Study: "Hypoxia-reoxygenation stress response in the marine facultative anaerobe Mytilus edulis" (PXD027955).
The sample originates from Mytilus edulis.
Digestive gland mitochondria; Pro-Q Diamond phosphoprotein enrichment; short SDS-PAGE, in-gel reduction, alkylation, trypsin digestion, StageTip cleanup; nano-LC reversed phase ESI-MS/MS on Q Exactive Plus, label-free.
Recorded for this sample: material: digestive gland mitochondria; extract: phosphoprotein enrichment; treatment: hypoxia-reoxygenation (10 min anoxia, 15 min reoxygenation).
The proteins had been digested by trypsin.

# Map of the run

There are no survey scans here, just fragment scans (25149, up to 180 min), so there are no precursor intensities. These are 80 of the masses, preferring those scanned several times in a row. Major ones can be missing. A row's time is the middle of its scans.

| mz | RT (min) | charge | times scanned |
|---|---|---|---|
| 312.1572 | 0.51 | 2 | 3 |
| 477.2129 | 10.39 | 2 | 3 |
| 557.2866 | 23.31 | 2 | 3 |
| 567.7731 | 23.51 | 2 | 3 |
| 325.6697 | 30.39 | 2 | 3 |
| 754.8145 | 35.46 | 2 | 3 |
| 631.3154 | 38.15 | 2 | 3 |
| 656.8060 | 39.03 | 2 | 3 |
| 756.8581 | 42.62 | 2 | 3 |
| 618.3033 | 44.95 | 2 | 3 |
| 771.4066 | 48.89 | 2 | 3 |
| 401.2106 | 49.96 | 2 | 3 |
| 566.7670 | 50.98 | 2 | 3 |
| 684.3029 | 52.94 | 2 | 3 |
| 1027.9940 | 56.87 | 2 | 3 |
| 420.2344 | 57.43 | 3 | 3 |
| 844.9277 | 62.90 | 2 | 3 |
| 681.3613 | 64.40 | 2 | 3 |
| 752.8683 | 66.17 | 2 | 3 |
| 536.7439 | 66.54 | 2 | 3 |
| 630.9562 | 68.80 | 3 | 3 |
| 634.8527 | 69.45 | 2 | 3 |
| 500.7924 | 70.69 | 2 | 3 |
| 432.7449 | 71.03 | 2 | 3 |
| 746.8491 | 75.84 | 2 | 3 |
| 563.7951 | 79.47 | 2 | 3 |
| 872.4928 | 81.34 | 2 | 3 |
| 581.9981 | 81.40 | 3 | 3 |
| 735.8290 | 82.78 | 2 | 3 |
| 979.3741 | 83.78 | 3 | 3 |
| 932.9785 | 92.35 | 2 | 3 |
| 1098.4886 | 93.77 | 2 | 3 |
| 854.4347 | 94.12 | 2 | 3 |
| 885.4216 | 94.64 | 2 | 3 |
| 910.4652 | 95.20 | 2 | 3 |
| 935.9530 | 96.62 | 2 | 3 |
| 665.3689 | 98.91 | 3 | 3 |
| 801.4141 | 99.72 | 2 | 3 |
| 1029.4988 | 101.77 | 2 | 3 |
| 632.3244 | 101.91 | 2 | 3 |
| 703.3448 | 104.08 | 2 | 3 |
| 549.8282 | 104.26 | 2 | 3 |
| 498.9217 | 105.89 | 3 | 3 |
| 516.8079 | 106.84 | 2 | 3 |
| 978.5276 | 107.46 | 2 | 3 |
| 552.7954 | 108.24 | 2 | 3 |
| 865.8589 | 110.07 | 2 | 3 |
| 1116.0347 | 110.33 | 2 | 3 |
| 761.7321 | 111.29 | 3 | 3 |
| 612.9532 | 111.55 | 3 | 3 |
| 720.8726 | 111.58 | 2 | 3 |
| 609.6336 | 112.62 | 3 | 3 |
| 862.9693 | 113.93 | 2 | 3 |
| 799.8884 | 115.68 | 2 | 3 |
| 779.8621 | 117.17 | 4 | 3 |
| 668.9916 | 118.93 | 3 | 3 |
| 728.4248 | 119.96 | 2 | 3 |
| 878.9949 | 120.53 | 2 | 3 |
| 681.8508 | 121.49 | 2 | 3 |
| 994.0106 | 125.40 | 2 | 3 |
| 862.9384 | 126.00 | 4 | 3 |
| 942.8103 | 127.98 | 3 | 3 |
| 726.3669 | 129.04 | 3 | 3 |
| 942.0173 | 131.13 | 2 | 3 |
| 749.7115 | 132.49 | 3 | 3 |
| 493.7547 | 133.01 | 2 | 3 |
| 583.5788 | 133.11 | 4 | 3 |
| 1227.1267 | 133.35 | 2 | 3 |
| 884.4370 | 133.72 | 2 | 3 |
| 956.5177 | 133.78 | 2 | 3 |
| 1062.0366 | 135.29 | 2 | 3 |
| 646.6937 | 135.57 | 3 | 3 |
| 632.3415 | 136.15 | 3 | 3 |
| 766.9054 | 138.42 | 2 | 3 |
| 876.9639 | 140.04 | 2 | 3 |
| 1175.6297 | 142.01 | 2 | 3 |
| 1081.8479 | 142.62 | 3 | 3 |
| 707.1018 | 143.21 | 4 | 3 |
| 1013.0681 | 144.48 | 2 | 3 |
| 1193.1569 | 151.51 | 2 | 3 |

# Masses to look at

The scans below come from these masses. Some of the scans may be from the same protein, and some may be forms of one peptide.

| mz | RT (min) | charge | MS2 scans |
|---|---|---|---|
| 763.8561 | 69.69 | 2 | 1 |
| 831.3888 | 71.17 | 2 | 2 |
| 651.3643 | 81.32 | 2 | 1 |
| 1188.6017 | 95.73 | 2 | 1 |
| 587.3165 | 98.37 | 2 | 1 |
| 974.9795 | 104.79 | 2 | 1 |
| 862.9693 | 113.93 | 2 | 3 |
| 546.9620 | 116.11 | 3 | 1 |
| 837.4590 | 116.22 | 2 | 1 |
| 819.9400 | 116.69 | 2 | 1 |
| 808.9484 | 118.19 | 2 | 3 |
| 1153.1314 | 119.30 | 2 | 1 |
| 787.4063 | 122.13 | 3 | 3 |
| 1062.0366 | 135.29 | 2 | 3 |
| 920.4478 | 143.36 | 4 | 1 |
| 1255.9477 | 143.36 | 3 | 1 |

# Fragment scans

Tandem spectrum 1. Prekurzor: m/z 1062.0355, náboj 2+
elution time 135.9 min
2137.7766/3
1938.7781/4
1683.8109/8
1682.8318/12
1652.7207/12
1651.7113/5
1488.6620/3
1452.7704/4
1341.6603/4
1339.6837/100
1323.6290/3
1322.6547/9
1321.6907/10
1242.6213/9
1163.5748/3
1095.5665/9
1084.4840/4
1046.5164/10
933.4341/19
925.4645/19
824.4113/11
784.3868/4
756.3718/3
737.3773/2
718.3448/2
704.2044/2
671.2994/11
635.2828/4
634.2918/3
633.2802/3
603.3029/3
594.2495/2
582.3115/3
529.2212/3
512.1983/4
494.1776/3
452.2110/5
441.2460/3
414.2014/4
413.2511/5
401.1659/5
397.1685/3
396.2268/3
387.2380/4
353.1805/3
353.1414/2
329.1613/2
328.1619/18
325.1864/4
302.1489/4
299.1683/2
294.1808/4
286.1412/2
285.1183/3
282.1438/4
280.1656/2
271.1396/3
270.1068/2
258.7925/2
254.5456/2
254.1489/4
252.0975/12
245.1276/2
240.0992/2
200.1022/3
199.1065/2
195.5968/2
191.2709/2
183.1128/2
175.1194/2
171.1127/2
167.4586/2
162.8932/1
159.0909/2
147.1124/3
Leading candidate: AAQGIDDIPFGITSNTDIFK (near certain)
From: Protein disulfide-isomerase (MEDL_49254, A0A8S3TYR7)
Assigned peaks: 147.1124 [y1] | 294.1808 [y2] | 737.3773 [y6] | 824.4113 [y7] | 925.4645 [y8] | 1095.5665 [y10] | 1242.6213 [y11] | 1339.6837 [y12] | 1452.7704 [y13] | 1682.8318 [y15] | 271.1396 [b3] | 328.1619 [b4] | 441.2460 [b5] | 671.2994 [b7] | 784.3868 [b8] | 1321.6907 [y12-H2O] | 1322.6547 [y12-NH3] | 413.2511 [a5] | 171.1127 [GI internal] | 200.1022 [AQ internal] | 245.1276 [PF internal] | 286.1412 [GID internal] | 299.1683 [QGI internal] | 302.1489 [PFG internal] | 401.1659 [GIDD internal]

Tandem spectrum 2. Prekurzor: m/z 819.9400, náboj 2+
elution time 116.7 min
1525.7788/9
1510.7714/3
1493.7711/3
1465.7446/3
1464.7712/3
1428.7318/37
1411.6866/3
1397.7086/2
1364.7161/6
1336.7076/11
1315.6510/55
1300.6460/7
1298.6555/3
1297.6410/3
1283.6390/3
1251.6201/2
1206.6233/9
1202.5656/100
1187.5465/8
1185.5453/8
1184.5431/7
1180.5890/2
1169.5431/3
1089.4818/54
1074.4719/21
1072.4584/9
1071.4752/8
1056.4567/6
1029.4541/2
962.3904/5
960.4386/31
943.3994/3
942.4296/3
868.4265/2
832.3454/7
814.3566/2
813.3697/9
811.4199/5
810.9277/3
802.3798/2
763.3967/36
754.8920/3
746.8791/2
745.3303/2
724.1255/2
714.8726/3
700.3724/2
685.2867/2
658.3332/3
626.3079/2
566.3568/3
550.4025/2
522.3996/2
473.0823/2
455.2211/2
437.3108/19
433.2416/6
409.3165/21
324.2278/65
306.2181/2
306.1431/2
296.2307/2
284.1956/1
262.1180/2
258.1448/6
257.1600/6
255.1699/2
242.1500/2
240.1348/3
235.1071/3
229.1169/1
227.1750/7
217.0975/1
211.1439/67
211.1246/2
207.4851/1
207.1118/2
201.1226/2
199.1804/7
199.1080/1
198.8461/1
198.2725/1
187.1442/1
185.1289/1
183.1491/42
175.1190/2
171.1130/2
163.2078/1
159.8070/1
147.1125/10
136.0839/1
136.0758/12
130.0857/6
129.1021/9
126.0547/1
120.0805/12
Leading candidate: LPLIIEFTQESAQK, carrying a sodium ion in place of a proton (+21.982 Da) at an undetermined site (very likely)
From: Protein disulfide-isomerase (MEDL_49254, A0A8S3TYR7)
Assigned peaks: 147.1125 [y1] | 433.2416 [y4] | 813.3697 [y7] | 960.4386 [y8] | 1089.4818 [y9] | 1202.5656 [y10] | 1315.6510 [y11] | 658.3332 [y11²⁺] | 1428.7318 [y12] | 714.8726 [y12²⁺] | 1525.7788 [y13] | 763.3967 [y13²⁺] | 211.1439 [b2] | 324.2278 [b3] | 437.3108 [b4] | 1364.7161 [b12] | 129.1021 [y1-H2O] | 130.0857 [y1-NH3] | 257.1600 [y2-H2O] | 258.1448 [y2-NH3] | 942.4296 [y8-H2O] | 1071.4752 [y9-H2O] | 1072.4584 [y9-NH3] | 1185.5453 [y10-NH3] | 1297.6410 [y11-H2O] | 306.2181 [b3-H2O] | 183.1491 [a2] | 296.2307 [a3] | 409.3165 [a4] | 1336.7076 [a12] | 810.9277 [parent-H2O²⁺] | 811.4199 [parent-NH3²⁺] | 199.1804 [LI-CO internal] | 227.1750 [LI internal] | 566.3568 [PLIIE internal] | 120.0805 [immonium F] | 1298.6555 [y11-H2O+i]

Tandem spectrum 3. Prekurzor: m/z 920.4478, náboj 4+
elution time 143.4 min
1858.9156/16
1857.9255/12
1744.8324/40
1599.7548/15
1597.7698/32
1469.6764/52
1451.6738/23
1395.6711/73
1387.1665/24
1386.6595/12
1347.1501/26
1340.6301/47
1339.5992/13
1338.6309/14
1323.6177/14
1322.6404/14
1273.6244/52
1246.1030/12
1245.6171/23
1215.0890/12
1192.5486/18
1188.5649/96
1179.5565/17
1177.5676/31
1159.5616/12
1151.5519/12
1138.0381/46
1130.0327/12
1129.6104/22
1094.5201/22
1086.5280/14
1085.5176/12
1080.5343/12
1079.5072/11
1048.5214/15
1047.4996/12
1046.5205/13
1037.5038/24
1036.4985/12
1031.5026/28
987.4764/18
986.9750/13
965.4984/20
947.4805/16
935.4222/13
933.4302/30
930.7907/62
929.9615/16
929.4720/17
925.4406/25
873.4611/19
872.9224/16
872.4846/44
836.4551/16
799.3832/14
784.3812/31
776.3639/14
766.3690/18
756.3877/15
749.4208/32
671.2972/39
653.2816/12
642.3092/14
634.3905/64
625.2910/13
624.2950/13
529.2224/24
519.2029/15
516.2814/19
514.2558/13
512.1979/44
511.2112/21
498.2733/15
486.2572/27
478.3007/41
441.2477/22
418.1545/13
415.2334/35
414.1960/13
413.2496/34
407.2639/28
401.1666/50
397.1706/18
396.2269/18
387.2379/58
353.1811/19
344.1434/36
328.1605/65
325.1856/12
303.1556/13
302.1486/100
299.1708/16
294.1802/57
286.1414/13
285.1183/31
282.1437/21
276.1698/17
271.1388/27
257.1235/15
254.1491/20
Against scan 1, this peptide measures about 1555.71 Da heavier. Recurring here: scan 1's b3, b4, b5, b7, b8 and y2.
Leading candidate: AAQGIDDIPFGITSNTDIFK(cam)EYEMESDGVALFK (toss-up)
From: Protein disulfide-isomerase (MEDL_49254, A0A8S3TYR7), if the peptide is right
Assigned peaks: 294.1802 [y2] | 407.2639 [y3] | 478.3007 [y4] | 634.3905 [y6] | 749.4208 [y7] | 836.4551 [y8] | 965.4984 [y9] | 925.4406 [y15²⁺] | 933.4302 [y24³⁺] | 1179.5565 [y31³⁺] | 271.1388 [b3] | 328.1605 [b4] | 441.2477 [b5] | 671.2972 [b7] | 784.3812 [b8] | 1085.5176 [b11] | 276.1698 [y2-H2O] | 947.4805 [y9-H2O] | 1079.5072 [y10-NH3] | 1138.0381 [y19-H2O²⁺] | 653.2816 [b7-H2O] | 766.3690 [b8-H2O] | 413.2496 [a5] | 756.3877 [a8] | 257.1235 [AQG internal] | 286.1414 [GID internal] | 299.1708 [QGI internal] | 302.1486 [PFG internal] | 344.1434 [IDD internal] | 401.1666 [GIDD internal] | 414.1960 [QGID internal] | 415.2334 [IPFG internal] | 418.1545 [SNTD internal] | 516.2814 [PFGIT internal] | 1086.5280 [b11+i]

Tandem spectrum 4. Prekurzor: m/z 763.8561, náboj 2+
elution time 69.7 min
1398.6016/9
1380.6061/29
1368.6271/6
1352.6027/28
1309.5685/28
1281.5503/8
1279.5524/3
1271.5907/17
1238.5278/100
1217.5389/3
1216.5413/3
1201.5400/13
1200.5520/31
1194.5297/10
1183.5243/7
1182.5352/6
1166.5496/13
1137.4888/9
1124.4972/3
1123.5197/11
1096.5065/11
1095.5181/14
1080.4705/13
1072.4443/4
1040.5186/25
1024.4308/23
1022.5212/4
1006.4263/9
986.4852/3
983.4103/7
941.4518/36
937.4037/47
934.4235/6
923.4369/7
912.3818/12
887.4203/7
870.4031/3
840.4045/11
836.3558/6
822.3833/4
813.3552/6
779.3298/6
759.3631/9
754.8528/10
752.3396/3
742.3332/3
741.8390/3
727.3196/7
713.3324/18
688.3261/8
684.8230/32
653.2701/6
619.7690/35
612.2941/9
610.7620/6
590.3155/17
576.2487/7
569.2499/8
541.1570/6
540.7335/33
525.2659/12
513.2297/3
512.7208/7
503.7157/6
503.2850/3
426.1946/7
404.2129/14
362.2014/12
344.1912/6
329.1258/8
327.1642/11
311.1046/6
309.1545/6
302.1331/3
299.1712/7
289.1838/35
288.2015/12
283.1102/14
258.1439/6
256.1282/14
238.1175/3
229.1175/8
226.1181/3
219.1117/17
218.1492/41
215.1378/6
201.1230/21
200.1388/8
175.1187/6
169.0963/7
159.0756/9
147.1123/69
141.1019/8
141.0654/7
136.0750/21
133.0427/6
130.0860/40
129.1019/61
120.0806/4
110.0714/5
Leading candidate: TGPAC(cam)VTLDSVDAAK with a sodium ion in place of a proton (+21.982 Da) (unlocalised) (very likely)
From: Protein disulfide-isomerase (MEDL_49254, A0A8S3TYR7)
Assigned peaks: 147.1123 [y1] | 218.1492 [y2] | 289.1838 [y3] | 404.2129 [y4] | 503.2850 [y5] | 590.3155 [y6] | 727.3196 [y7] | 840.4045 [y8] | 941.4518 [y9] | 1040.5186 [y10] | 1200.5520 [y11] | 1271.5907 [y12] | 1368.6271 [y13] | 684.8230 [y13²⁺] | 713.3324 [y14²⁺] | 159.0756 [b2] | 256.1282 [b3] | 327.1642 [b4] | 937.4037 [b9] | 1024.4308 [b10] | 1238.5278 [b12] | 1309.5685 [b13] | 1380.6061 [b14] | 129.1019 [y1-H2O] | 130.0860 [y1-NH3] | 200.1388 [y2-H2O] | 201.1230 [y2-NH3] | 923.4369 [y9-H2O] | 1022.5212 [y10-H2O] | 1182.5352 [y11-H2O] | 1183.5243 [y11-NH3] | 141.0654 [b2-H2O] | 238.1175 [b3-H2O] | 309.1545 [b4-H2O] | 1006.4263 [b10-H2O] | 299.1712 [a4] | 1352.6027 [a14] | 754.8528 [parent-H2O²⁺] | 141.1019 [PA-CO internal] | 169.0963 [PA internal] | 215.1378 [TL internal] | 226.1181 [GPA internal] | 302.1331 [SVD internal] | 329.1258 [PAC(cam) internal] | 133.0427 [immonium C(cam)]

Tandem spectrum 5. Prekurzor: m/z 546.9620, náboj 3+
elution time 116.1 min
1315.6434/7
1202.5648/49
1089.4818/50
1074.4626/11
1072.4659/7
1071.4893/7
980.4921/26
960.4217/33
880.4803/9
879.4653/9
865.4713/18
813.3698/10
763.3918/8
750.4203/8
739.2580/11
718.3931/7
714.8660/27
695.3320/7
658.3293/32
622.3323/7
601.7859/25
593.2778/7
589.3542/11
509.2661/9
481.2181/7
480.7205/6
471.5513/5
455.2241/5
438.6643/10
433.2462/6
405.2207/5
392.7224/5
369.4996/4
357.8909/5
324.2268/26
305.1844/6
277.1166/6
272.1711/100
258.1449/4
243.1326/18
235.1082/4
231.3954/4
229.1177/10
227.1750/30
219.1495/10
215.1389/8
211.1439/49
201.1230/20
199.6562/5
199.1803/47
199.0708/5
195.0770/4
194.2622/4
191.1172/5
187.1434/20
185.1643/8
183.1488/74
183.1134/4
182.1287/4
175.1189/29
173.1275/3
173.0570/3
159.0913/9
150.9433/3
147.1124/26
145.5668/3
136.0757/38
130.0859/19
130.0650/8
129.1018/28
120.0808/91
The same neutral mass as scan 2, in a different charge state. The peaks in common include that scan's y4, y7, y9, y10, y11, y11²⁺, y12²⁺ and y13²⁺.
Leading candidate: LPLIIEFTQESAQK with a sodium ion in place of a proton (+21.982 Da) (unlocalised) (very likely)
From: Protein disulfide-isomerase (MEDL_49254, A0A8S3TYR7)
Assigned peaks: 147.1124 [y1] | 433.2462 [y4] | 813.3698 [y7] | 480.7205 [y8²⁺] | 1089.4818 [y9] | 1202.5648 [y10] | 601.7859 [y10²⁺] | 1315.6434 [y11] | 658.3293 [y11²⁺] | 714.8660 [y12²⁺] | 763.3918 [y13²⁺] | 509.2661 [y13³⁺] | 211.1439 [b2] | 324.2268 [b3] | 129.1018 [y1-H2O] | 130.0859 [y1-NH3] | 258.1449 [y2-NH3] | 1072.4659 [y9-NH3] | 593.2778 [y10-NH3²⁺] | 183.1488 [a2] | 199.1803 [LI-CO internal] | 215.1389 [IE-CO internal] | 227.1750 [LI internal] | 243.1326 [IE internal] | 277.1166 [EF internal] | 120.0808 [immonium F]

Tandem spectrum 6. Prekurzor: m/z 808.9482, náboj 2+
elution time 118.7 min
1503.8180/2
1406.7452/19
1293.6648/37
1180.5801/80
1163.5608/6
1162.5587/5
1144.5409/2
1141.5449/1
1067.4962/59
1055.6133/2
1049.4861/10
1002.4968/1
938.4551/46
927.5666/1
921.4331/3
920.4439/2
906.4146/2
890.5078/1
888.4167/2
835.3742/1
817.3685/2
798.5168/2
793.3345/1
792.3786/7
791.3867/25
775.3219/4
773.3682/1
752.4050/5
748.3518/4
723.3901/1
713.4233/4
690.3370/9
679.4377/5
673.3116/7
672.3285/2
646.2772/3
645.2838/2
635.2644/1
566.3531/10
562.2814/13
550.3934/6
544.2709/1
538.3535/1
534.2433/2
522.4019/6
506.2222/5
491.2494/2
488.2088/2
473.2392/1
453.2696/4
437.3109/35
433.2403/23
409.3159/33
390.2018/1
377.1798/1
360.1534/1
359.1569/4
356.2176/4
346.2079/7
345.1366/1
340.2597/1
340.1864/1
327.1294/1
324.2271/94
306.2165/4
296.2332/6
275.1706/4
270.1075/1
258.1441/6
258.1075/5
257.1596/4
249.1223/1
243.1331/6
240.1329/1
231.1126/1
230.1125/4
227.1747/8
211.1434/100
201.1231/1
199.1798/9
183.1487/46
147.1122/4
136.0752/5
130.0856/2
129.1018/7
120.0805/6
Relative to scan 5, the neutral mass is about 21.98 Da lighter. Recurring here: that scan's b2, b3, y1 and y4. Shifted by that mass, divided by the ion's charge: that scan's y7 to 791.3867, y9 to 1067.4962, y10 to 1180.5801, y11 to 1293.6648, y13²⁺ to 752.4050.
Leading candidate: LPLIIEFTQESAQK (near certain)
From: Protein disulfide-isomerase (MEDL_49254, A0A8S3TYR7)
Assigned peaks: 147.1122 [y1] | 275.1706 [y2] | 346.2079 [y3] | 433.2403 [y4] | 562.2814 [y5] | 690.3370 [y6] | 791.3867 [y7] | 938.4551 [y8] | 1067.4962 [y9] | 1180.5801 [y10] | 1293.6648 [y11] | 1406.7452 [y12] | 752.4050 [y13²⁺] | 211.1434 [b2] | 324.2271 [b3] | 437.3109 [b4] | 550.3934 [b5] | 679.4377 [b6] | 1055.6133 [b9] | 129.1018 [y1-H2O] | 130.0856 [y1-NH3] | 257.1596 [y2-H2O] | 258.1441 [y2-NH3] | 544.2709 [y5-H2O] | 672.3285 [y6-H2O] | 673.3116 [y6-NH3] | 920.4439 [y8-H2O] | 921.4331 [y8-NH3] | 1049.4861 [y9-H2O] | 1163.5608 [y10-NH3] | 306.2165 [b3-H2O] | 183.1487 [a2] | 296.2332 [a3] | 409.3159 [a4] | 522.4019 [a5] | 199.1798 [LI-CO internal] | 227.1747 [LI internal] | 230.1125 [TQ internal] | 231.1126 [FT-H2O internal] | 243.1331 [IE internal] | 249.1223 [FT internal] | 258.1075 [QE internal] | 327.1294 [QES-H2O internal] | 340.2597 [LII internal] | 345.1366 [QES internal] | 356.2176 [IIE internal] | 359.1569 [TQE internal] | 377.1798 [FTQ internal] | 390.2018 [IEF internal] | 491.2494 [IEFT internal] | 506.2222 [EFTQ internal] | 566.3531 [PLIIE internal] | 713.4233 [PLIIEF internal] | 120.0805 [immonium F]

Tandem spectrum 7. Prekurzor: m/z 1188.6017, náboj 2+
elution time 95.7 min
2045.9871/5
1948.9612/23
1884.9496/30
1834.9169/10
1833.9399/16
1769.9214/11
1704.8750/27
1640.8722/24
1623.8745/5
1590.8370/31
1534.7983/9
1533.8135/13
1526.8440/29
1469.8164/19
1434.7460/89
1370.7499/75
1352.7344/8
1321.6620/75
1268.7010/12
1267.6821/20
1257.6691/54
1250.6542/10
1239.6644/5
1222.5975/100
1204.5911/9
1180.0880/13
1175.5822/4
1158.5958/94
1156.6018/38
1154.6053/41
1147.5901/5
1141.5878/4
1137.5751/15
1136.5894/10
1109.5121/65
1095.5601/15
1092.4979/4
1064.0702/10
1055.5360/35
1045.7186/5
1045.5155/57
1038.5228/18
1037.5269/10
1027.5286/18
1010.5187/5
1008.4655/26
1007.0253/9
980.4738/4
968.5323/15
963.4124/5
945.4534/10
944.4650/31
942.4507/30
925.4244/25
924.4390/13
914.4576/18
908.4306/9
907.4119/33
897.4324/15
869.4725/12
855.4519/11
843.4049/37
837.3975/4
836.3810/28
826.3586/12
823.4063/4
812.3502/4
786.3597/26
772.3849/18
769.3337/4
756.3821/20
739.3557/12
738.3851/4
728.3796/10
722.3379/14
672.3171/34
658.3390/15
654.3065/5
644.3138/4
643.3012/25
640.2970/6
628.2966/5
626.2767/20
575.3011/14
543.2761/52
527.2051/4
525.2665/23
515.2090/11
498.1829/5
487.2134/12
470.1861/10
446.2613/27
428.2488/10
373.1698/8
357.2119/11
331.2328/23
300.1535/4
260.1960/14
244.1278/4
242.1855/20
Leading candidate: ADIKDENGVLVLTTANM(ox)EDALK (near certain)
From: Protein disulfide-isomerase (MEDL_49254, A0A8S3TYR7)
Assigned peaks: 260.1960 [y2] | 331.2328 [y3] | 446.2613 [y4] | 575.3011 [y5] | 722.3379 [y6] | 836.3810 [y7] | 907.4119 [y8] | 1008.4655 [y9] | 1109.5121 [y10] | 1222.5975 [y11] | 1321.6620 [y12] | 1434.7460 [y13] | 1533.8135 [y14] | 1590.8370 [y15] | 1704.8750 [y16] | 1948.9612 [y18] | 1095.5601 [y20²⁺] | 300.1535 [b3] | 428.2488 [b4] | 543.2761 [b5] | 672.3171 [b6] | 786.3597 [b7] | 942.4507 [b9] | 1055.5360 [b10] | 1154.6053 [b11] | 1267.6821 [b12] | 242.1855 [y2-H2O] | 658.3390 [y6-CH4SO] | 772.3849 [y7-CH4SO] | 944.4650 [y9-CH4SO] | 1045.5155 [y10-CH4SO] | 1158.5958 [y11-CH4SO] | 1204.5911 [y11-H2O] | 1257.6691 [y12-CH4SO] | 1370.7499 [y13-CH4SO] | 1469.8164 [y14-CH4SO] | 1526.8440 [y15-CH4SO] | 1640.8722 [y16-CH4SO] | 1769.9214 [y17-CH4SO] | 1884.9496 [y18-CH4SO] | 525.2665 [b5-H2O] | 654.3065 [b6-H2O] | 769.3337 [b7-NH3] | 826.3586 [b8-NH3] | 924.4390 [b9-H2O] | 925.4244 [b9-NH3] | 1037.5269 [b10-H2O] | 1136.5894 [b11-H2O] | 1137.5751 [b11-NH3] | 1250.6542 [b12-NH3] | 914.4576 [a9] | 1156.6018 [parent-CH4SO²⁺] | 1180.0880 [parent-NH3²⁺] | 244.1278 [KD internal] | 357.2119 [DIK internal] | 373.1698 [KDE internal] | 487.2134 [KDEN internal]

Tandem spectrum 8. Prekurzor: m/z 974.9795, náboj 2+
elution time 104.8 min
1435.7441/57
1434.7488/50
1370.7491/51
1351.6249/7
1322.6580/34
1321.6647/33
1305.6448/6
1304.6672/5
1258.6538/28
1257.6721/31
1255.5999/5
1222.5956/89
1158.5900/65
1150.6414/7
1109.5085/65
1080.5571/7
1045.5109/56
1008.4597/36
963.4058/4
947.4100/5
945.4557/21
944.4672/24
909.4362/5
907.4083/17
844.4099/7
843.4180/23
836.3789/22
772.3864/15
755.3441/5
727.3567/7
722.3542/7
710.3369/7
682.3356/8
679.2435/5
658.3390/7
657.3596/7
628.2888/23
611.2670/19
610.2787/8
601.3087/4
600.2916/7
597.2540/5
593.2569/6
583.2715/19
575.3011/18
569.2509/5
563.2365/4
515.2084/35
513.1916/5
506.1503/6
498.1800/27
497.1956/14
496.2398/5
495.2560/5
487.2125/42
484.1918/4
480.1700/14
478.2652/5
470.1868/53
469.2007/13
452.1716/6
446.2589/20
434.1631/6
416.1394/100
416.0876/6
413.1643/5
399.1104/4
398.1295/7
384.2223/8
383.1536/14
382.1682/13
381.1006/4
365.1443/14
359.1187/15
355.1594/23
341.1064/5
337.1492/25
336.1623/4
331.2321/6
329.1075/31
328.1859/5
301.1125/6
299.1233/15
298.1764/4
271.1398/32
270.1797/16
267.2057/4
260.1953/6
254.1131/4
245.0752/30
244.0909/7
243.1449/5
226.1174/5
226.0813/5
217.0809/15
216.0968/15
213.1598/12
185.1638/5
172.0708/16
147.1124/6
Relative to scan 7, the neutral mass is about 427.24 Da lighter. The peaks in common include scan 7's y5, y7, y8, y9, y10, y11, y12 and y13. Shifted by that mass: scan 7's b6 to 245.0752 (b2 here), b7 to 359.1187 (b3 here), b9 to 515.2084 (b5 here), b10 to 628.2888 (b6 here), b11 to 727.3567 (b7 here).
Leading candidate: DENGVLVLTTANM(ox)EDALK (near certain)
From: Protein disulfide-isomerase (MEDL_49254, A0A8S3TYR7)
Assigned peaks: 147.1124 [y1] | 260.1953 [y2] | 331.2321 [y3] | 446.2589 [y4] | 575.3011 [y5] | 836.3789 [y7] | 907.4083 [y8] | 1008.4597 [y9] | 1109.5085 [y10] | 1222.5956 [y11] | 1321.6647 [y12] | 1434.7488 [y13] | 245.0752 [b2] | 359.1187 [b3] | 416.1394 [b4] | 515.2084 [b5] | 628.2888 [b6] | 727.3567 [b7] | 658.3390 [y6-CH4SO] | 843.4180 [y8-CH4SO] | 944.4672 [y9-CH4SO] | 1045.5109 [y10-CH4SO] | 1158.5900 [y11-CH4SO] | 1370.7491 [y13-CH4SO] | 341.1064 [b3-H2O] | 398.1295 [b4-H2O] | 399.1104 [b4-NH3] | 497.1956 [b5-H2O] | 498.1800 [b5-NH3] | 610.2787 [b6-H2O] | 611.2670 [b6-NH3] | 710.3369 [b7-NH3] | 217.0809 [a2] | 487.2125 [a5] | 600.2916 [a6] | 172.0708 [NG internal] | 185.1638 [VL-CO internal] | 213.1598 [VL internal] | 216.0968 [EN-CO internal] | 226.0813 [EN-H2O internal] | 244.0909 [EN internal] | 270.1797 [GVL internal] | 271.1398 [NGV internal] | 301.1125 [ENG internal] | 384.2223 [NGVL internal] | 506.1503 [NM(ox)ED internal] | 1322.6580 [y12+i] | 1435.7441 [y13+i]

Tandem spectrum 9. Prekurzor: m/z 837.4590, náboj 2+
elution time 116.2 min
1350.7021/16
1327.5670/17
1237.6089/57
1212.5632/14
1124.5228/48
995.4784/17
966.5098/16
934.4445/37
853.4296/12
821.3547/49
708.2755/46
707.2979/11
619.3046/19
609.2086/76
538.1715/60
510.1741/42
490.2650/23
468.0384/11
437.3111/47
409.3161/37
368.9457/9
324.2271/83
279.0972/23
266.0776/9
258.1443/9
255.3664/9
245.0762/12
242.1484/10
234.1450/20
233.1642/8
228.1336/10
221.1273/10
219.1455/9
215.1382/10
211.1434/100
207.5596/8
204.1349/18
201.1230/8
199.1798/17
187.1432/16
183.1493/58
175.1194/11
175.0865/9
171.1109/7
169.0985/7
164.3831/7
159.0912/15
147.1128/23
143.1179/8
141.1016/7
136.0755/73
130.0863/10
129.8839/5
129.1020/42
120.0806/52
Leading candidate: LPLIIEFTQE(cam)SAQK (long shot); else LPLIIEFTQESAQK(cam) (long shot)
The doubt is over which residue is modified.
From: Protein disulfide-isomerase (MEDL_49254, A0A8S3TYR7), if the peptide is right
Assigned peaks (best match): 147.1128 [y1] | 619.3046 [y5] | 995.4784 [y8] | 1124.5228 [y9] | 1237.6089 [y10] | 1350.7021 [y11] | 211.1434 [b2] | 324.2271 [b3] | 437.3111 [b4] | 129.1020 [y1-H2O] | 130.0863 [y1-NH3] | 258.1443 [y2-NH3] | 183.1493 [a2] | 409.3161 [a4] | 120.0806 [immonium F]

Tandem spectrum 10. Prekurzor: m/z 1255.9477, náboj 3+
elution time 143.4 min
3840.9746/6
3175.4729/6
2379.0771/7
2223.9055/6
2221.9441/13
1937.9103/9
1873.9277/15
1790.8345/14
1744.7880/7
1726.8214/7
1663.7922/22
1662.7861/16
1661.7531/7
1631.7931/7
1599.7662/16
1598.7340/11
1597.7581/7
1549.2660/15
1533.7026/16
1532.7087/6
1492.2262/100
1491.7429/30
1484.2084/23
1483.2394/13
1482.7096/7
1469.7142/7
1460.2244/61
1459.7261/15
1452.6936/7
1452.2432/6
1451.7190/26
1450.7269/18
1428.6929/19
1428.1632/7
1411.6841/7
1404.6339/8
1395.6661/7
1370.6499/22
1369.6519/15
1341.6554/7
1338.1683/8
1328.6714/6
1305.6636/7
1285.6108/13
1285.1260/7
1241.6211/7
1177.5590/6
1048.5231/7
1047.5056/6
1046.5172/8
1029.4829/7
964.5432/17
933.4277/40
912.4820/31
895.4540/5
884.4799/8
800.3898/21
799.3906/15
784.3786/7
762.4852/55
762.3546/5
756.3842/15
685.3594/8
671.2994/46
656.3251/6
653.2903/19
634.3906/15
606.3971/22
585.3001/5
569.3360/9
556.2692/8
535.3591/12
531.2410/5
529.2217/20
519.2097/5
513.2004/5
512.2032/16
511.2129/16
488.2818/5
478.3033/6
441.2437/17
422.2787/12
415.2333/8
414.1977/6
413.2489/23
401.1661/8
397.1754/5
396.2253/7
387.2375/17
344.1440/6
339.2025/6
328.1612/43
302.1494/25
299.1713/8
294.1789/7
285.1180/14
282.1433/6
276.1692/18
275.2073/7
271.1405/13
Relative to scan 1, the neutral mass is about 1642.76 Da heavier. Shared peaks include scan 1's b3, b4, b5, b7 and b8.
Leading candidate: AAQGIDDIPFGITSNTDIFKEYEM(ox)ESDGVALFKK (very likely)
From: Protein disulfide-isomerase (MEDL_49254, A0A8S3TYR7)
Assigned peaks: 275.2073 [y2] | 422.2787 [y3] | 535.3591 [y4] | 606.3971 [y5] | 762.4852 [y7] | 964.5432 [y9] | 1369.6519 [y12] | 1532.7087 [y13] | 1661.7531 [y14] | 895.4540 [y15²⁺] | 1491.7429 [y26²⁺] | 271.1405 [b3] | 328.1612 [b4] | 441.2437 [b5] | 556.2692 [b6] | 671.2994 [b7] | 784.3786 [b8] | 1305.6636 [y12-CH4SO] | 1459.7261 [y26-CH4SO²⁺] | 1483.2394 [y26-NH3²⁺] | 653.2903 [b7-H2O] | 1482.7096 [b15-H2O] | 1663.7922 [b31-H2O²⁺] | 413.2489 [a5] | 756.3842 [a8] | 299.1713 [QGI internal] | 302.1494 [PFG internal] | 344.1440 [IDD internal] | 401.1661 [GIDD internal] | 414.1977 [QGID internal] | 415.2333 [IPFG internal] | 1370.6499 [y12+i]

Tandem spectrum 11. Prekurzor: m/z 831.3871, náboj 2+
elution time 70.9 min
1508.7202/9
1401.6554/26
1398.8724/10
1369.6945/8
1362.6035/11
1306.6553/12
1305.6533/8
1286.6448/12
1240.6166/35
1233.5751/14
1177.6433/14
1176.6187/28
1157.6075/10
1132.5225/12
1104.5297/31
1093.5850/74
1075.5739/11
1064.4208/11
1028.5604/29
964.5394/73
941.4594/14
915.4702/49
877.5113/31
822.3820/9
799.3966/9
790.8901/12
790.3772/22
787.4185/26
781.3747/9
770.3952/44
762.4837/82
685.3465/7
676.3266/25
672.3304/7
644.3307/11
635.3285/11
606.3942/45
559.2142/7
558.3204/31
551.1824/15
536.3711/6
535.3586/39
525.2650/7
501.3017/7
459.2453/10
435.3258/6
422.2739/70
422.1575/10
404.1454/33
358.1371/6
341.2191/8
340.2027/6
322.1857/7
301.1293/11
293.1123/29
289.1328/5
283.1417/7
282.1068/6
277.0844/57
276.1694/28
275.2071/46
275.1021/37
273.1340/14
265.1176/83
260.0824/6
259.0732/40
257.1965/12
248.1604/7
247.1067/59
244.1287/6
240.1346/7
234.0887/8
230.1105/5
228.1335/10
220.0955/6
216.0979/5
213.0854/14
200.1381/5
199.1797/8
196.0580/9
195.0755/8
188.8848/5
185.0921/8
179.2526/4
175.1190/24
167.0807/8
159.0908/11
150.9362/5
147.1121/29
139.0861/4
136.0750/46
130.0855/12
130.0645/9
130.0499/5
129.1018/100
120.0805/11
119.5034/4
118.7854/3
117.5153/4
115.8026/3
Against scan 10, the neutral mass is about 2104.06 Da lighter. Recurring here: scan 10's y2, y3, y4, y5, y7 and y9.
Leading candidate: EYEM(ox)ESDGVALFKK (near certain)
From: Protein disulfide-isomerase (MEDL_49254, A0A8S3TYR7)
Assigned peaks: 147.1121 [y1] | 275.2071 [y2] | 422.2739 [y3] | 535.3586 [y4] | 606.3942 [y5] | 762.4837 [y7] | 877.5113 [y8] | 964.5394 [y9] | 1093.5850 [y10] | 1240.6166 [y11] | 293.1123 [b2] | 422.1575 [b3] | 129.1018 [y1-H2O] | 130.0855 [y1-NH3] | 257.1965 [y2-H2O] | 1075.5739 [y10-H2O] | 1176.6187 [y11-CH4SO] | 676.3266 [y12-H2O²⁺] | 275.1021 [b2-H2O] | 404.1454 [b3-H2O] | 551.1824 [b4-H2O] | 265.1176 [a2] | 822.3820 [parent-H2O²⁺] | 228.1335 [GVA internal] | 259.0732 [EM(ox)-H2O internal] | 276.1694 [FK internal] | 277.0844 [EM(ox) internal] | 341.2191 [GVAL internal] | 120.0805 [immonium F] | 136.0750 [immonium Y]
Another precursor seems to contribute: NWEEYGNPDGPGVTK, 2+, precursor 831.87. Ions: 248.1604 [y2] | 301.1293 [b2] | 501.3017 [y5] | 558.3204 [y6] | 559.2142 [b4] | 941.4594 [y10] | 1104.5297 [y11] | 1233.5751 [y12] | 1362.6035 [y13]

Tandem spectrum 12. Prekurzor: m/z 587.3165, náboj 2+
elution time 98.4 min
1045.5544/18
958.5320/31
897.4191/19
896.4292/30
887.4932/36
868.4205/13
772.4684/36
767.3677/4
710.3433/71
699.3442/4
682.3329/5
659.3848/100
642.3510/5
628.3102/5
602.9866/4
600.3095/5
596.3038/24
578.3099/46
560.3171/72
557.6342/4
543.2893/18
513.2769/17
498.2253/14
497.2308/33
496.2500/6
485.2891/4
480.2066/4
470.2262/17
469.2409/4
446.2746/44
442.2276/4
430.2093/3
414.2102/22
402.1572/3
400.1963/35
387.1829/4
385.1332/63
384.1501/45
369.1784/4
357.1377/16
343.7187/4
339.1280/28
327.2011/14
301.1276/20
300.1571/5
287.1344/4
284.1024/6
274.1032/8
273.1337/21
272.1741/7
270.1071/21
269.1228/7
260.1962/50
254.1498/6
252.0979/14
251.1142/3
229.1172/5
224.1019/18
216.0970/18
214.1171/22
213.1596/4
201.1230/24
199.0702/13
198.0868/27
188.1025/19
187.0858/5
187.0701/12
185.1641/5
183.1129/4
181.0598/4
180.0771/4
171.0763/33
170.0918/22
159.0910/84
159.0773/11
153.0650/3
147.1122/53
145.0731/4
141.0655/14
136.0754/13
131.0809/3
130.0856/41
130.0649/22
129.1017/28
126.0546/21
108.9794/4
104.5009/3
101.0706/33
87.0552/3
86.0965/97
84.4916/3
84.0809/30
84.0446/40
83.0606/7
Leading candidate: QSADIVNWLK (near certain)
From: Protein disulfide-isomerase (MEDL_49254, A0A8S3TYR7)
Assigned peaks: 147.1122 [y1] | 260.1962 [y2] | 446.2746 [y3] | 560.3171 [y4] | 659.3848 [y5] | 772.4684 [y6] | 887.4932 [y7] | 958.5320 [y8] | 1045.5544 [y9] | 216.0970 [b2] | 287.1344 [b3] | 402.1572 [b4] | 129.1017 [y1-H2O] | 130.0856 [y1-NH3] | 543.2893 [y4-NH3] | 198.0868 [b2-H2O] | 199.0702 [b2-NH3] | 269.1228 [b3-H2O] | 270.1071 [b3-NH3] | 384.1501 [b4-H2O] | 385.1332 [b4-NH3] | 497.2308 [b5-H2O] | 596.3038 [b6-H2O] | 710.3433 [b7-H2O] | 896.4292 [b8-H2O] | 101.0706 [a1] | 188.1025 [a2] | 578.3099 [parent-H2O²⁺] | 131.0809 [SA-CO internal] | 141.0655 [SA-H2O internal] | 159.0773 [SA internal] | 185.1641 [IV-CO internal] | 187.0701 [AD internal] | 201.1230 [DI-CO internal] | 213.1596 [IV internal] | 214.1171 [VN internal] | 229.1172 [DI internal] | 273.1337 [NW-CO internal] | 274.1032 [SAD internal] | 301.1276 [NW internal] | 327.2011 [IVN internal] | 387.1829 [SADI internal] | 400.1963 [VNW internal] | 414.2102 [NWL internal] | 442.2276 [DIVN internal] | 513.2769 [IVNW internal] | 84.0446 [immonium Q-NH3] | 84.0809 [immonium K-NH3] | 86.0965 [immonium L/I] | 87.0552 [immonium N] | 159.0910 [immonium W]

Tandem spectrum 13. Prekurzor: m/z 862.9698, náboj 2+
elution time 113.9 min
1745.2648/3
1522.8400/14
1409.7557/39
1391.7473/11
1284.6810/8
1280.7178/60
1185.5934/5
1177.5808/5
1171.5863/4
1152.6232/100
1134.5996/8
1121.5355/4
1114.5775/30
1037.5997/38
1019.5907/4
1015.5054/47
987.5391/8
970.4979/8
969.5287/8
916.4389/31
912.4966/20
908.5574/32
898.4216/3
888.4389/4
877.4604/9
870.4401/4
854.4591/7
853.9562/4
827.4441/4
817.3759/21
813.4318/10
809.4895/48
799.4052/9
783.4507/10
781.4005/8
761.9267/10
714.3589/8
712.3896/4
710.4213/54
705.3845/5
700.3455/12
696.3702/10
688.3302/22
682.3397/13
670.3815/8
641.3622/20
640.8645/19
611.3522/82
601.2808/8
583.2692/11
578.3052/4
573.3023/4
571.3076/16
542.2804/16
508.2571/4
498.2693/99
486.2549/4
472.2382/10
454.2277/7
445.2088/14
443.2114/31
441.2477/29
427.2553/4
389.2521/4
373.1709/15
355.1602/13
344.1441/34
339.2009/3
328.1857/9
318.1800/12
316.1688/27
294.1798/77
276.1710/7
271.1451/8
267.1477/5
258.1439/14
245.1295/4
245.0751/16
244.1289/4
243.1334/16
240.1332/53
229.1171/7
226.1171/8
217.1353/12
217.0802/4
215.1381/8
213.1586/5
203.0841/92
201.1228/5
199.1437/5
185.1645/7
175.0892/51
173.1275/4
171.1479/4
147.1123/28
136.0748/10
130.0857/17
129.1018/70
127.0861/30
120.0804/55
Leading candidate: AMIEKDEVVVIGFFK (near certain)
From: Protein disulfide-isomerase (MEDL_49254, A0A8S3TYR7)
Assigned peaks: 147.1123 [y1] | 294.1798 [y2] | 441.2477 [y3] | 498.2693 [y4] | 611.3522 [y5] | 710.4213 [y6] | 809.4895 [y7] | 908.5574 [y8] | 1037.5997 [y9] | 1152.6232 [y10] | 1280.7178 [y11] | 640.8645 [y11²⁺] | 1409.7557 [y12] | 705.3845 [y12²⁺] | 1522.8400 [y13] | 761.9267 [y13²⁺] | 827.4441 [y14²⁺] | 203.0841 [b2] | 316.1688 [b3] | 445.2088 [b4] | 573.3023 [b5] | 688.3302 [b6] | 817.3759 [b7] | 916.4389 [b8] | 1015.5054 [b9] | 508.2571 [b9²⁺] | 1114.5775 [b10] | 1284.6810 [b12] | 129.1018 [y1-H2O] | 130.0857 [y1-NH3] | 276.1710 [y2-H2O] | 1019.5907 [y9-H2O] | 1391.7473 [y12-H2O] | 898.4216 [b8-H2O] | 781.4005 [b14-NH3²⁺] | 175.0892 [a2] | 853.9562 [parent-H2O²⁺] | 854.4591 [parent-NH3²⁺] | 171.1479 [VV-CO internal] | 185.1645 [VI-CO internal] | 199.1437 [VV internal] | 201.1228 [EV-CO internal] | 213.1586 [VI internal] | 215.1381 [IE-CO internal] | 217.0802 [DE-CO internal] | 217.1353 [MI-CO internal] | 229.1171 [EV internal] | 240.1332 [EK-H2O internal] | 243.1334 [IE internal] | 244.1289 [KD internal] | 245.0751 [DE internal] | 245.1295 [MI internal] | 258.1439 [EK internal] | 318.1800 [IGF internal] | 328.1857 [EVV internal] | 344.1441 [DEV internal] | 355.1602 [EKD-H2O internal] | 373.1709 [EKD internal] | 427.2553 [EVVV internal] | 443.2114 [DEVV internal] | 472.2382 [KDEV internal] | 486.2549 [IEKD internal] | 120.0804 [immonium F] | 641.3622 [y11²⁺+i]

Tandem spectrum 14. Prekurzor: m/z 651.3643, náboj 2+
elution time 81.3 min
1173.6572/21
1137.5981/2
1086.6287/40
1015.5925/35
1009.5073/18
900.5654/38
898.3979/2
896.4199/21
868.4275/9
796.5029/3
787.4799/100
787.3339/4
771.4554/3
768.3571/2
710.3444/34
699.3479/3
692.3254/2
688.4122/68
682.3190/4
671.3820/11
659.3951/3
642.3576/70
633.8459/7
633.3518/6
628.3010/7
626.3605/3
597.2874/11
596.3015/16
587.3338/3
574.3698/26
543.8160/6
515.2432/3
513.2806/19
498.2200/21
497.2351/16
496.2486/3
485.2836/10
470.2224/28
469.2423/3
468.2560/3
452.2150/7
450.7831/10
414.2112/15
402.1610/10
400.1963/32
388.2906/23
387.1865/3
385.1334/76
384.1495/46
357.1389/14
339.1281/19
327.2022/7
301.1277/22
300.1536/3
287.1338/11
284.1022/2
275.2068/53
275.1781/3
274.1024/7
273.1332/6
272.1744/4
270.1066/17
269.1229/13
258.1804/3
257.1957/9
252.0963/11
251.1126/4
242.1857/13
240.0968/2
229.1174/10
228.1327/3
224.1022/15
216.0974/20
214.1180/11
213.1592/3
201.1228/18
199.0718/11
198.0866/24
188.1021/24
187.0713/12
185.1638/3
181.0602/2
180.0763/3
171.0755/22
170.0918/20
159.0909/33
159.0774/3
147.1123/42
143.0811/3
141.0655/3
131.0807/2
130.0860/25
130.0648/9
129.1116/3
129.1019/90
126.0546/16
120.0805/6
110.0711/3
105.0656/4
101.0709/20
Against scan 12, this peptide measures about 128.10 Da heavier. The peaks in common include that scan's b2, b3, b4 and y1. Moved by the same mass: that scan's y2 to 388.2906 (y3 here), y3 to 574.3698 (y4 here), y4 to 688.4122 (y5 here), y5 to 787.4799 (y6 here), y6 to 900.5654 (y7 here).
Leading candidate: QSADIVNWLKK (near certain)
From: Protein disulfide-isomerase (MEDL_49254, A0A8S3TYR7)
Assigned peaks: 147.1123 [y1] | 275.2068 [y2] | 388.2906 [y3] | 574.3698 [y4] | 688.4122 [y5] | 787.4799 [y6] | 900.5654 [y7] | 450.7831 [y7²⁺] | 1015.5925 [y8] | 1086.6287 [y9] | 543.8160 [y9²⁺] | 1173.6572 [y10] | 587.3338 [y10²⁺] | 216.0974 [b2] | 287.1338 [b3] | 402.1610 [b4] | 515.2432 [b5] | 129.1019 [y1-H2O] | 130.0860 [y1-NH3] | 257.1957 [y2-H2O] | 258.1804 [y2-NH3] | 671.3820 [y5-NH3] | 198.0866 [b2-H2O] | 199.0718 [b2-NH3] | 269.1229 [b3-H2O] | 270.1066 [b3-NH3] | 384.1495 [b4-H2O] | 385.1334 [b4-NH3] | 497.2351 [b5-H2O] | 498.2200 [b5-NH3] | 596.3015 [b6-H2O] | 597.2874 [b6-NH3] | 710.3444 [b7-H2O] | 896.4199 [b8-H2O] | 1009.5073 [b9-H2O] | 1137.5981 [b10-H2O] | 101.0709 [a1] | 188.1021 [a2] | 642.3576 [parent-H2O²⁺] | 131.0807 [SA-CO internal] | 141.0655 [SA-H2O internal] | 159.0774 [SA internal] | 185.1638 [IV-CO internal] | 187.0713 [AD internal] | 201.1228 [DI-CO internal] | 213.1592 [IV internal] | 214.1180 [VN internal] | 229.1174 [DI internal] | 242.1857 [LK internal] | 273.1332 [NW-CO internal] | 274.1024 [SAD internal] | 300.1536 [ADI internal] | 301.1277 [NW internal] | 327.2022 [IVN internal] | 387.1865 [SADI internal] | 400.1963 [VNW internal] | 414.2112 [NWL internal] | 513.2806 [IVNW internal] | 159.0909 [immonium W]

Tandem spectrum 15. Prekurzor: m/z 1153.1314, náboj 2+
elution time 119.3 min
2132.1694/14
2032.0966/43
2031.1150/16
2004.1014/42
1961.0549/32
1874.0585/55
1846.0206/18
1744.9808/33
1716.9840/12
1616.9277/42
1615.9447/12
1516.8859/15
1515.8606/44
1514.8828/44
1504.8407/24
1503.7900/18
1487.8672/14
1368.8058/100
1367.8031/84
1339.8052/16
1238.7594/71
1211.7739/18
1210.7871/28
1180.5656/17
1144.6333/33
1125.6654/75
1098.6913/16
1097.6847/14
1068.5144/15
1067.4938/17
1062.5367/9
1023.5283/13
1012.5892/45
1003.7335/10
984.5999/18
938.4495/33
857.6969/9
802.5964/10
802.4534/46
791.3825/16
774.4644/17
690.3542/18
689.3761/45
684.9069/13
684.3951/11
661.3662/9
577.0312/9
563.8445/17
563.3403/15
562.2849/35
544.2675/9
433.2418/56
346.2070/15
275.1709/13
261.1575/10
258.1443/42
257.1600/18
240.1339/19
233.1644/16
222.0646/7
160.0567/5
Compared with scan 6, the neutral mass is about 688.37 Da heavier. Shared peaks include that scan's y2, y3, y4, y5, y7, y8, y9 and y10. Moved by the same mass: that scan's b3 to 1012.5892 (b9 here), b4 to 1125.6654 (b10 here), b5 to 1238.7594 (b11 here), b6 to 1367.8031 (b12 here).
Leading candidate: FISANRLPLIIEFTQESAQK (near certain)
From: Protein disulfide-isomerase (MEDL_49254, A0A8S3TYR7)
Assigned peaks: 275.1709 [y2] | 346.2070 [y3] | 433.2418 [y4] | 562.2849 [y5] | 690.3542 [y6] | 791.3825 [y7] | 938.4495 [y8] | 1067.4938 [y9] | 1180.5656 [y10] | 1503.7900 [y13] | 261.1575 [b2] | 689.3761 [b6] | 802.4534 [b7] | 1012.5892 [b9] | 1125.6654 [b10] | 563.3403 [b10²⁺] | 1238.7594 [b11] | 1367.8031 [b12] | 684.3951 [b12²⁺] | 1514.8828 [b13] | 1615.9447 [b14] | 2031.1150 [b18] | 257.1600 [y2-H2O] | 258.1443 [y2-NH3] | 544.2675 [y5-H2O] | 233.1644 [a2] | 774.4644 [a7] | 984.5999 [a9] | 1097.6847 [a10] | 1339.8052 [a12] | 1144.6333 [parent-NH3²⁺] | 563.8445 [b10²⁺+i] | 1098.6913 [a10+i] | 1368.8058 [b12+i]

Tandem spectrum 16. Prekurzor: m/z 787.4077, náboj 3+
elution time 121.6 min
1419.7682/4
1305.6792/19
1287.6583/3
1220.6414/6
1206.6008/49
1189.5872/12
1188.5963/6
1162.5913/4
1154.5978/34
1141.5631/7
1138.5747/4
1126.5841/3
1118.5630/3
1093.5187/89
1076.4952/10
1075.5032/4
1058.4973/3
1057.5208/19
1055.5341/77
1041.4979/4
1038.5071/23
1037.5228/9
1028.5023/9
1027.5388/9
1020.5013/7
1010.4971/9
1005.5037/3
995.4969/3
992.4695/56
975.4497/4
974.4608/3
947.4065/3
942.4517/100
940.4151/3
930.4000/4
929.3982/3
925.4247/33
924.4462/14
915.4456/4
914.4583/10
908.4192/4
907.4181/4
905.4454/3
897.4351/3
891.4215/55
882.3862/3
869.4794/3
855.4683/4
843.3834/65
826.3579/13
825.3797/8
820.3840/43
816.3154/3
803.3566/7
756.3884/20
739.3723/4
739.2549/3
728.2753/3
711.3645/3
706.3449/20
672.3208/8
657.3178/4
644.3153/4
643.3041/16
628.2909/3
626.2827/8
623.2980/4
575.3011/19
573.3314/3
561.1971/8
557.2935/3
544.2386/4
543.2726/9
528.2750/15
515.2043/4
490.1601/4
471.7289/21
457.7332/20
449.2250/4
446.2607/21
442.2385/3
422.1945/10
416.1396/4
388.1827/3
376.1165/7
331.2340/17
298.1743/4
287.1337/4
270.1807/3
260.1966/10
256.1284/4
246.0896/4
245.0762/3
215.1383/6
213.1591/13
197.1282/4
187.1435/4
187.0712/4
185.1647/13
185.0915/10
Relative to scan 7, the neutral mass is about 15.99 Da lighter. The peaks in common include that scan's b6, b9, b10, b11, y2, y3, y4 and y5. Shifted by that mass: that scan's y6 to 706.3449, y7 to 820.3840, y8 to 891.4215, y9 to 992.4695, y10 to 1093.5187.
Leading candidate: ADIKDENGVLVLTTANMEDALK (near certain)
From: Protein disulfide-isomerase (MEDL_49254, A0A8S3TYR7)
Assigned peaks: 260.1966 [y2] | 331.2340 [y3] | 446.2607 [y4] | 575.3011 [y5] | 706.3449 [y6] | 820.3840 [y7] | 891.4215 [y8] | 992.4695 [y9] | 1093.5187 [y10] | 1206.6008 [y11] | 1305.6792 [y12] | 187.0712 [b2] | 543.2726 [b5] | 672.3208 [b6] | 843.3834 [b8] | 422.1945 [b8²⁺] | 942.4517 [b9] | 471.7289 [b9²⁺] | 1055.5341 [b10] | 528.2750 [b10²⁺] | 1154.5978 [b11] | 557.2935 [y5-H2O] | 803.3566 [y7-NH3] | 974.4608 [y9-H2O] | 975.4497 [y9-NH3] | 1075.5032 [y10-H2O] | 1076.4952 [y10-NH3] | 1188.5963 [y11-H2O] | 1189.5872 [y11-NH3] | 1287.6583 [y12-H2O] | 825.3797 [b8-H2O] | 826.3579 [b8-NH3] | 924.4462 [b9-H2O] | 925.4247 [b9-NH3] | 1037.5228 [b10-H2O] | 1038.5071 [b10-NH3] | 914.4583 [a9] | 1027.5388 [a10] | 185.1647 [VL-CO internal] | 187.1435 [LT-CO internal] | 197.1282 [LT-H2O internal] | 213.1591 [VL internal] | 215.1383 [LT internal] | 245.0762 [DE internal] | 246.0896 [NM internal] | 270.1807 [GVL internal] | 287.1337 [TAN internal] | 376.1165 [MED internal] | 388.1827 [TTAN internal] | 416.1396 [DENG internal] | 490.1601 [NMED internal]

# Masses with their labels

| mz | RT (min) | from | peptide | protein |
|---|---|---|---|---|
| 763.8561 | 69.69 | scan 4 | TGPAC(cam)VTLDSVDAAK with a sodium ion in place of a proton (+21.982 Da); the site is not settled | Protein disulfide-isomerase (A0A8S3TYR7) |
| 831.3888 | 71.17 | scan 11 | EYEM(ox)ESDGVALFKK | Protein disulfide-isomerase (A0A8S3TYR7) |
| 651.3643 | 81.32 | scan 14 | QSADIVNWLKK | Protein disulfide-isomerase (A0A8S3TYR7) |
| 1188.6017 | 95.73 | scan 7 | ADIKDENGVLVLTTANM(ox)EDALK | Protein disulfide-isomerase (A0A8S3TYR7) |
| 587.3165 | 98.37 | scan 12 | QSADIVNWLK | Protein disulfide-isomerase (A0A8S3TYR7) |
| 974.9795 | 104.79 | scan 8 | DENGVLVLTTANM(ox)EDALK | Protein disulfide-isomerase (A0A8S3TYR7) |
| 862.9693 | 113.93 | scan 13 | AMIEKDEVVVIGFFK | Protein disulfide-isomerase (A0A8S3TYR7) |
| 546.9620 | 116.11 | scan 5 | LPLIIEFTQESAQK and a sodium ion in place of a proton (+21.982 Da), position not fixed by the fragments | Protein disulfide-isomerase (A0A8S3TYR7) |
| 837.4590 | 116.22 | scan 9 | LPLIIEFTQE(cam)SAQK (only a guess) | Protein disulfide-isomerase (A0A8S3TYR7), if the peptide is right |
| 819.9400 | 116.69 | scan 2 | LPLIIEFTQESAQK plus a sodium ion in place of a proton (+21.982 Da), site not determined | Protein disulfide-isomerase (A0A8S3TYR7) |
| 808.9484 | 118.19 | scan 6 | LPLIIEFTQESAQK | Protein disulfide-isomerase (A0A8S3TYR7) |
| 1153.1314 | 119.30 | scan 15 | FISANRLPLIIEFTQESAQK | Protein disulfide-isomerase (A0A8S3TYR7) |
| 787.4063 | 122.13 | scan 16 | ADIKDENGVLVLTTANMEDALK | Protein disulfide-isomerase (A0A8S3TYR7) |
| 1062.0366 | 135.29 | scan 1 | AAQGIDDIPFGITSNTDIFK | Protein disulfide-isomerase (A0A8S3TYR7) |
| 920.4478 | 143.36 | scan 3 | AAQGIDDIPFGITSNTDIFK(cam)EYEMESDGVALFK (uncertain) | Protein disulfide-isomerase (A0A8S3TYR7), if the peptide is right |
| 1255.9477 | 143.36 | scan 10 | AAQGIDDIPFGITSNTDIFKEYEM(ox)ESDGVALFKK | Protein disulfide-isomerase (A0A8S3TYR7) |

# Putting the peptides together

- Scans 1, 2, 4, 5, 6, 7, 8, 10, 11, 12, 13, 14, 15 and 16: 11 peptides of Protein disulfide-isomerase (MEDL_49254, A0A8S3TYR7). These scans cover residues 17-38, 117-127, 129-158, 171-204 and 224-243 of its 497 residues. Scans 3 and 9 may belong here too.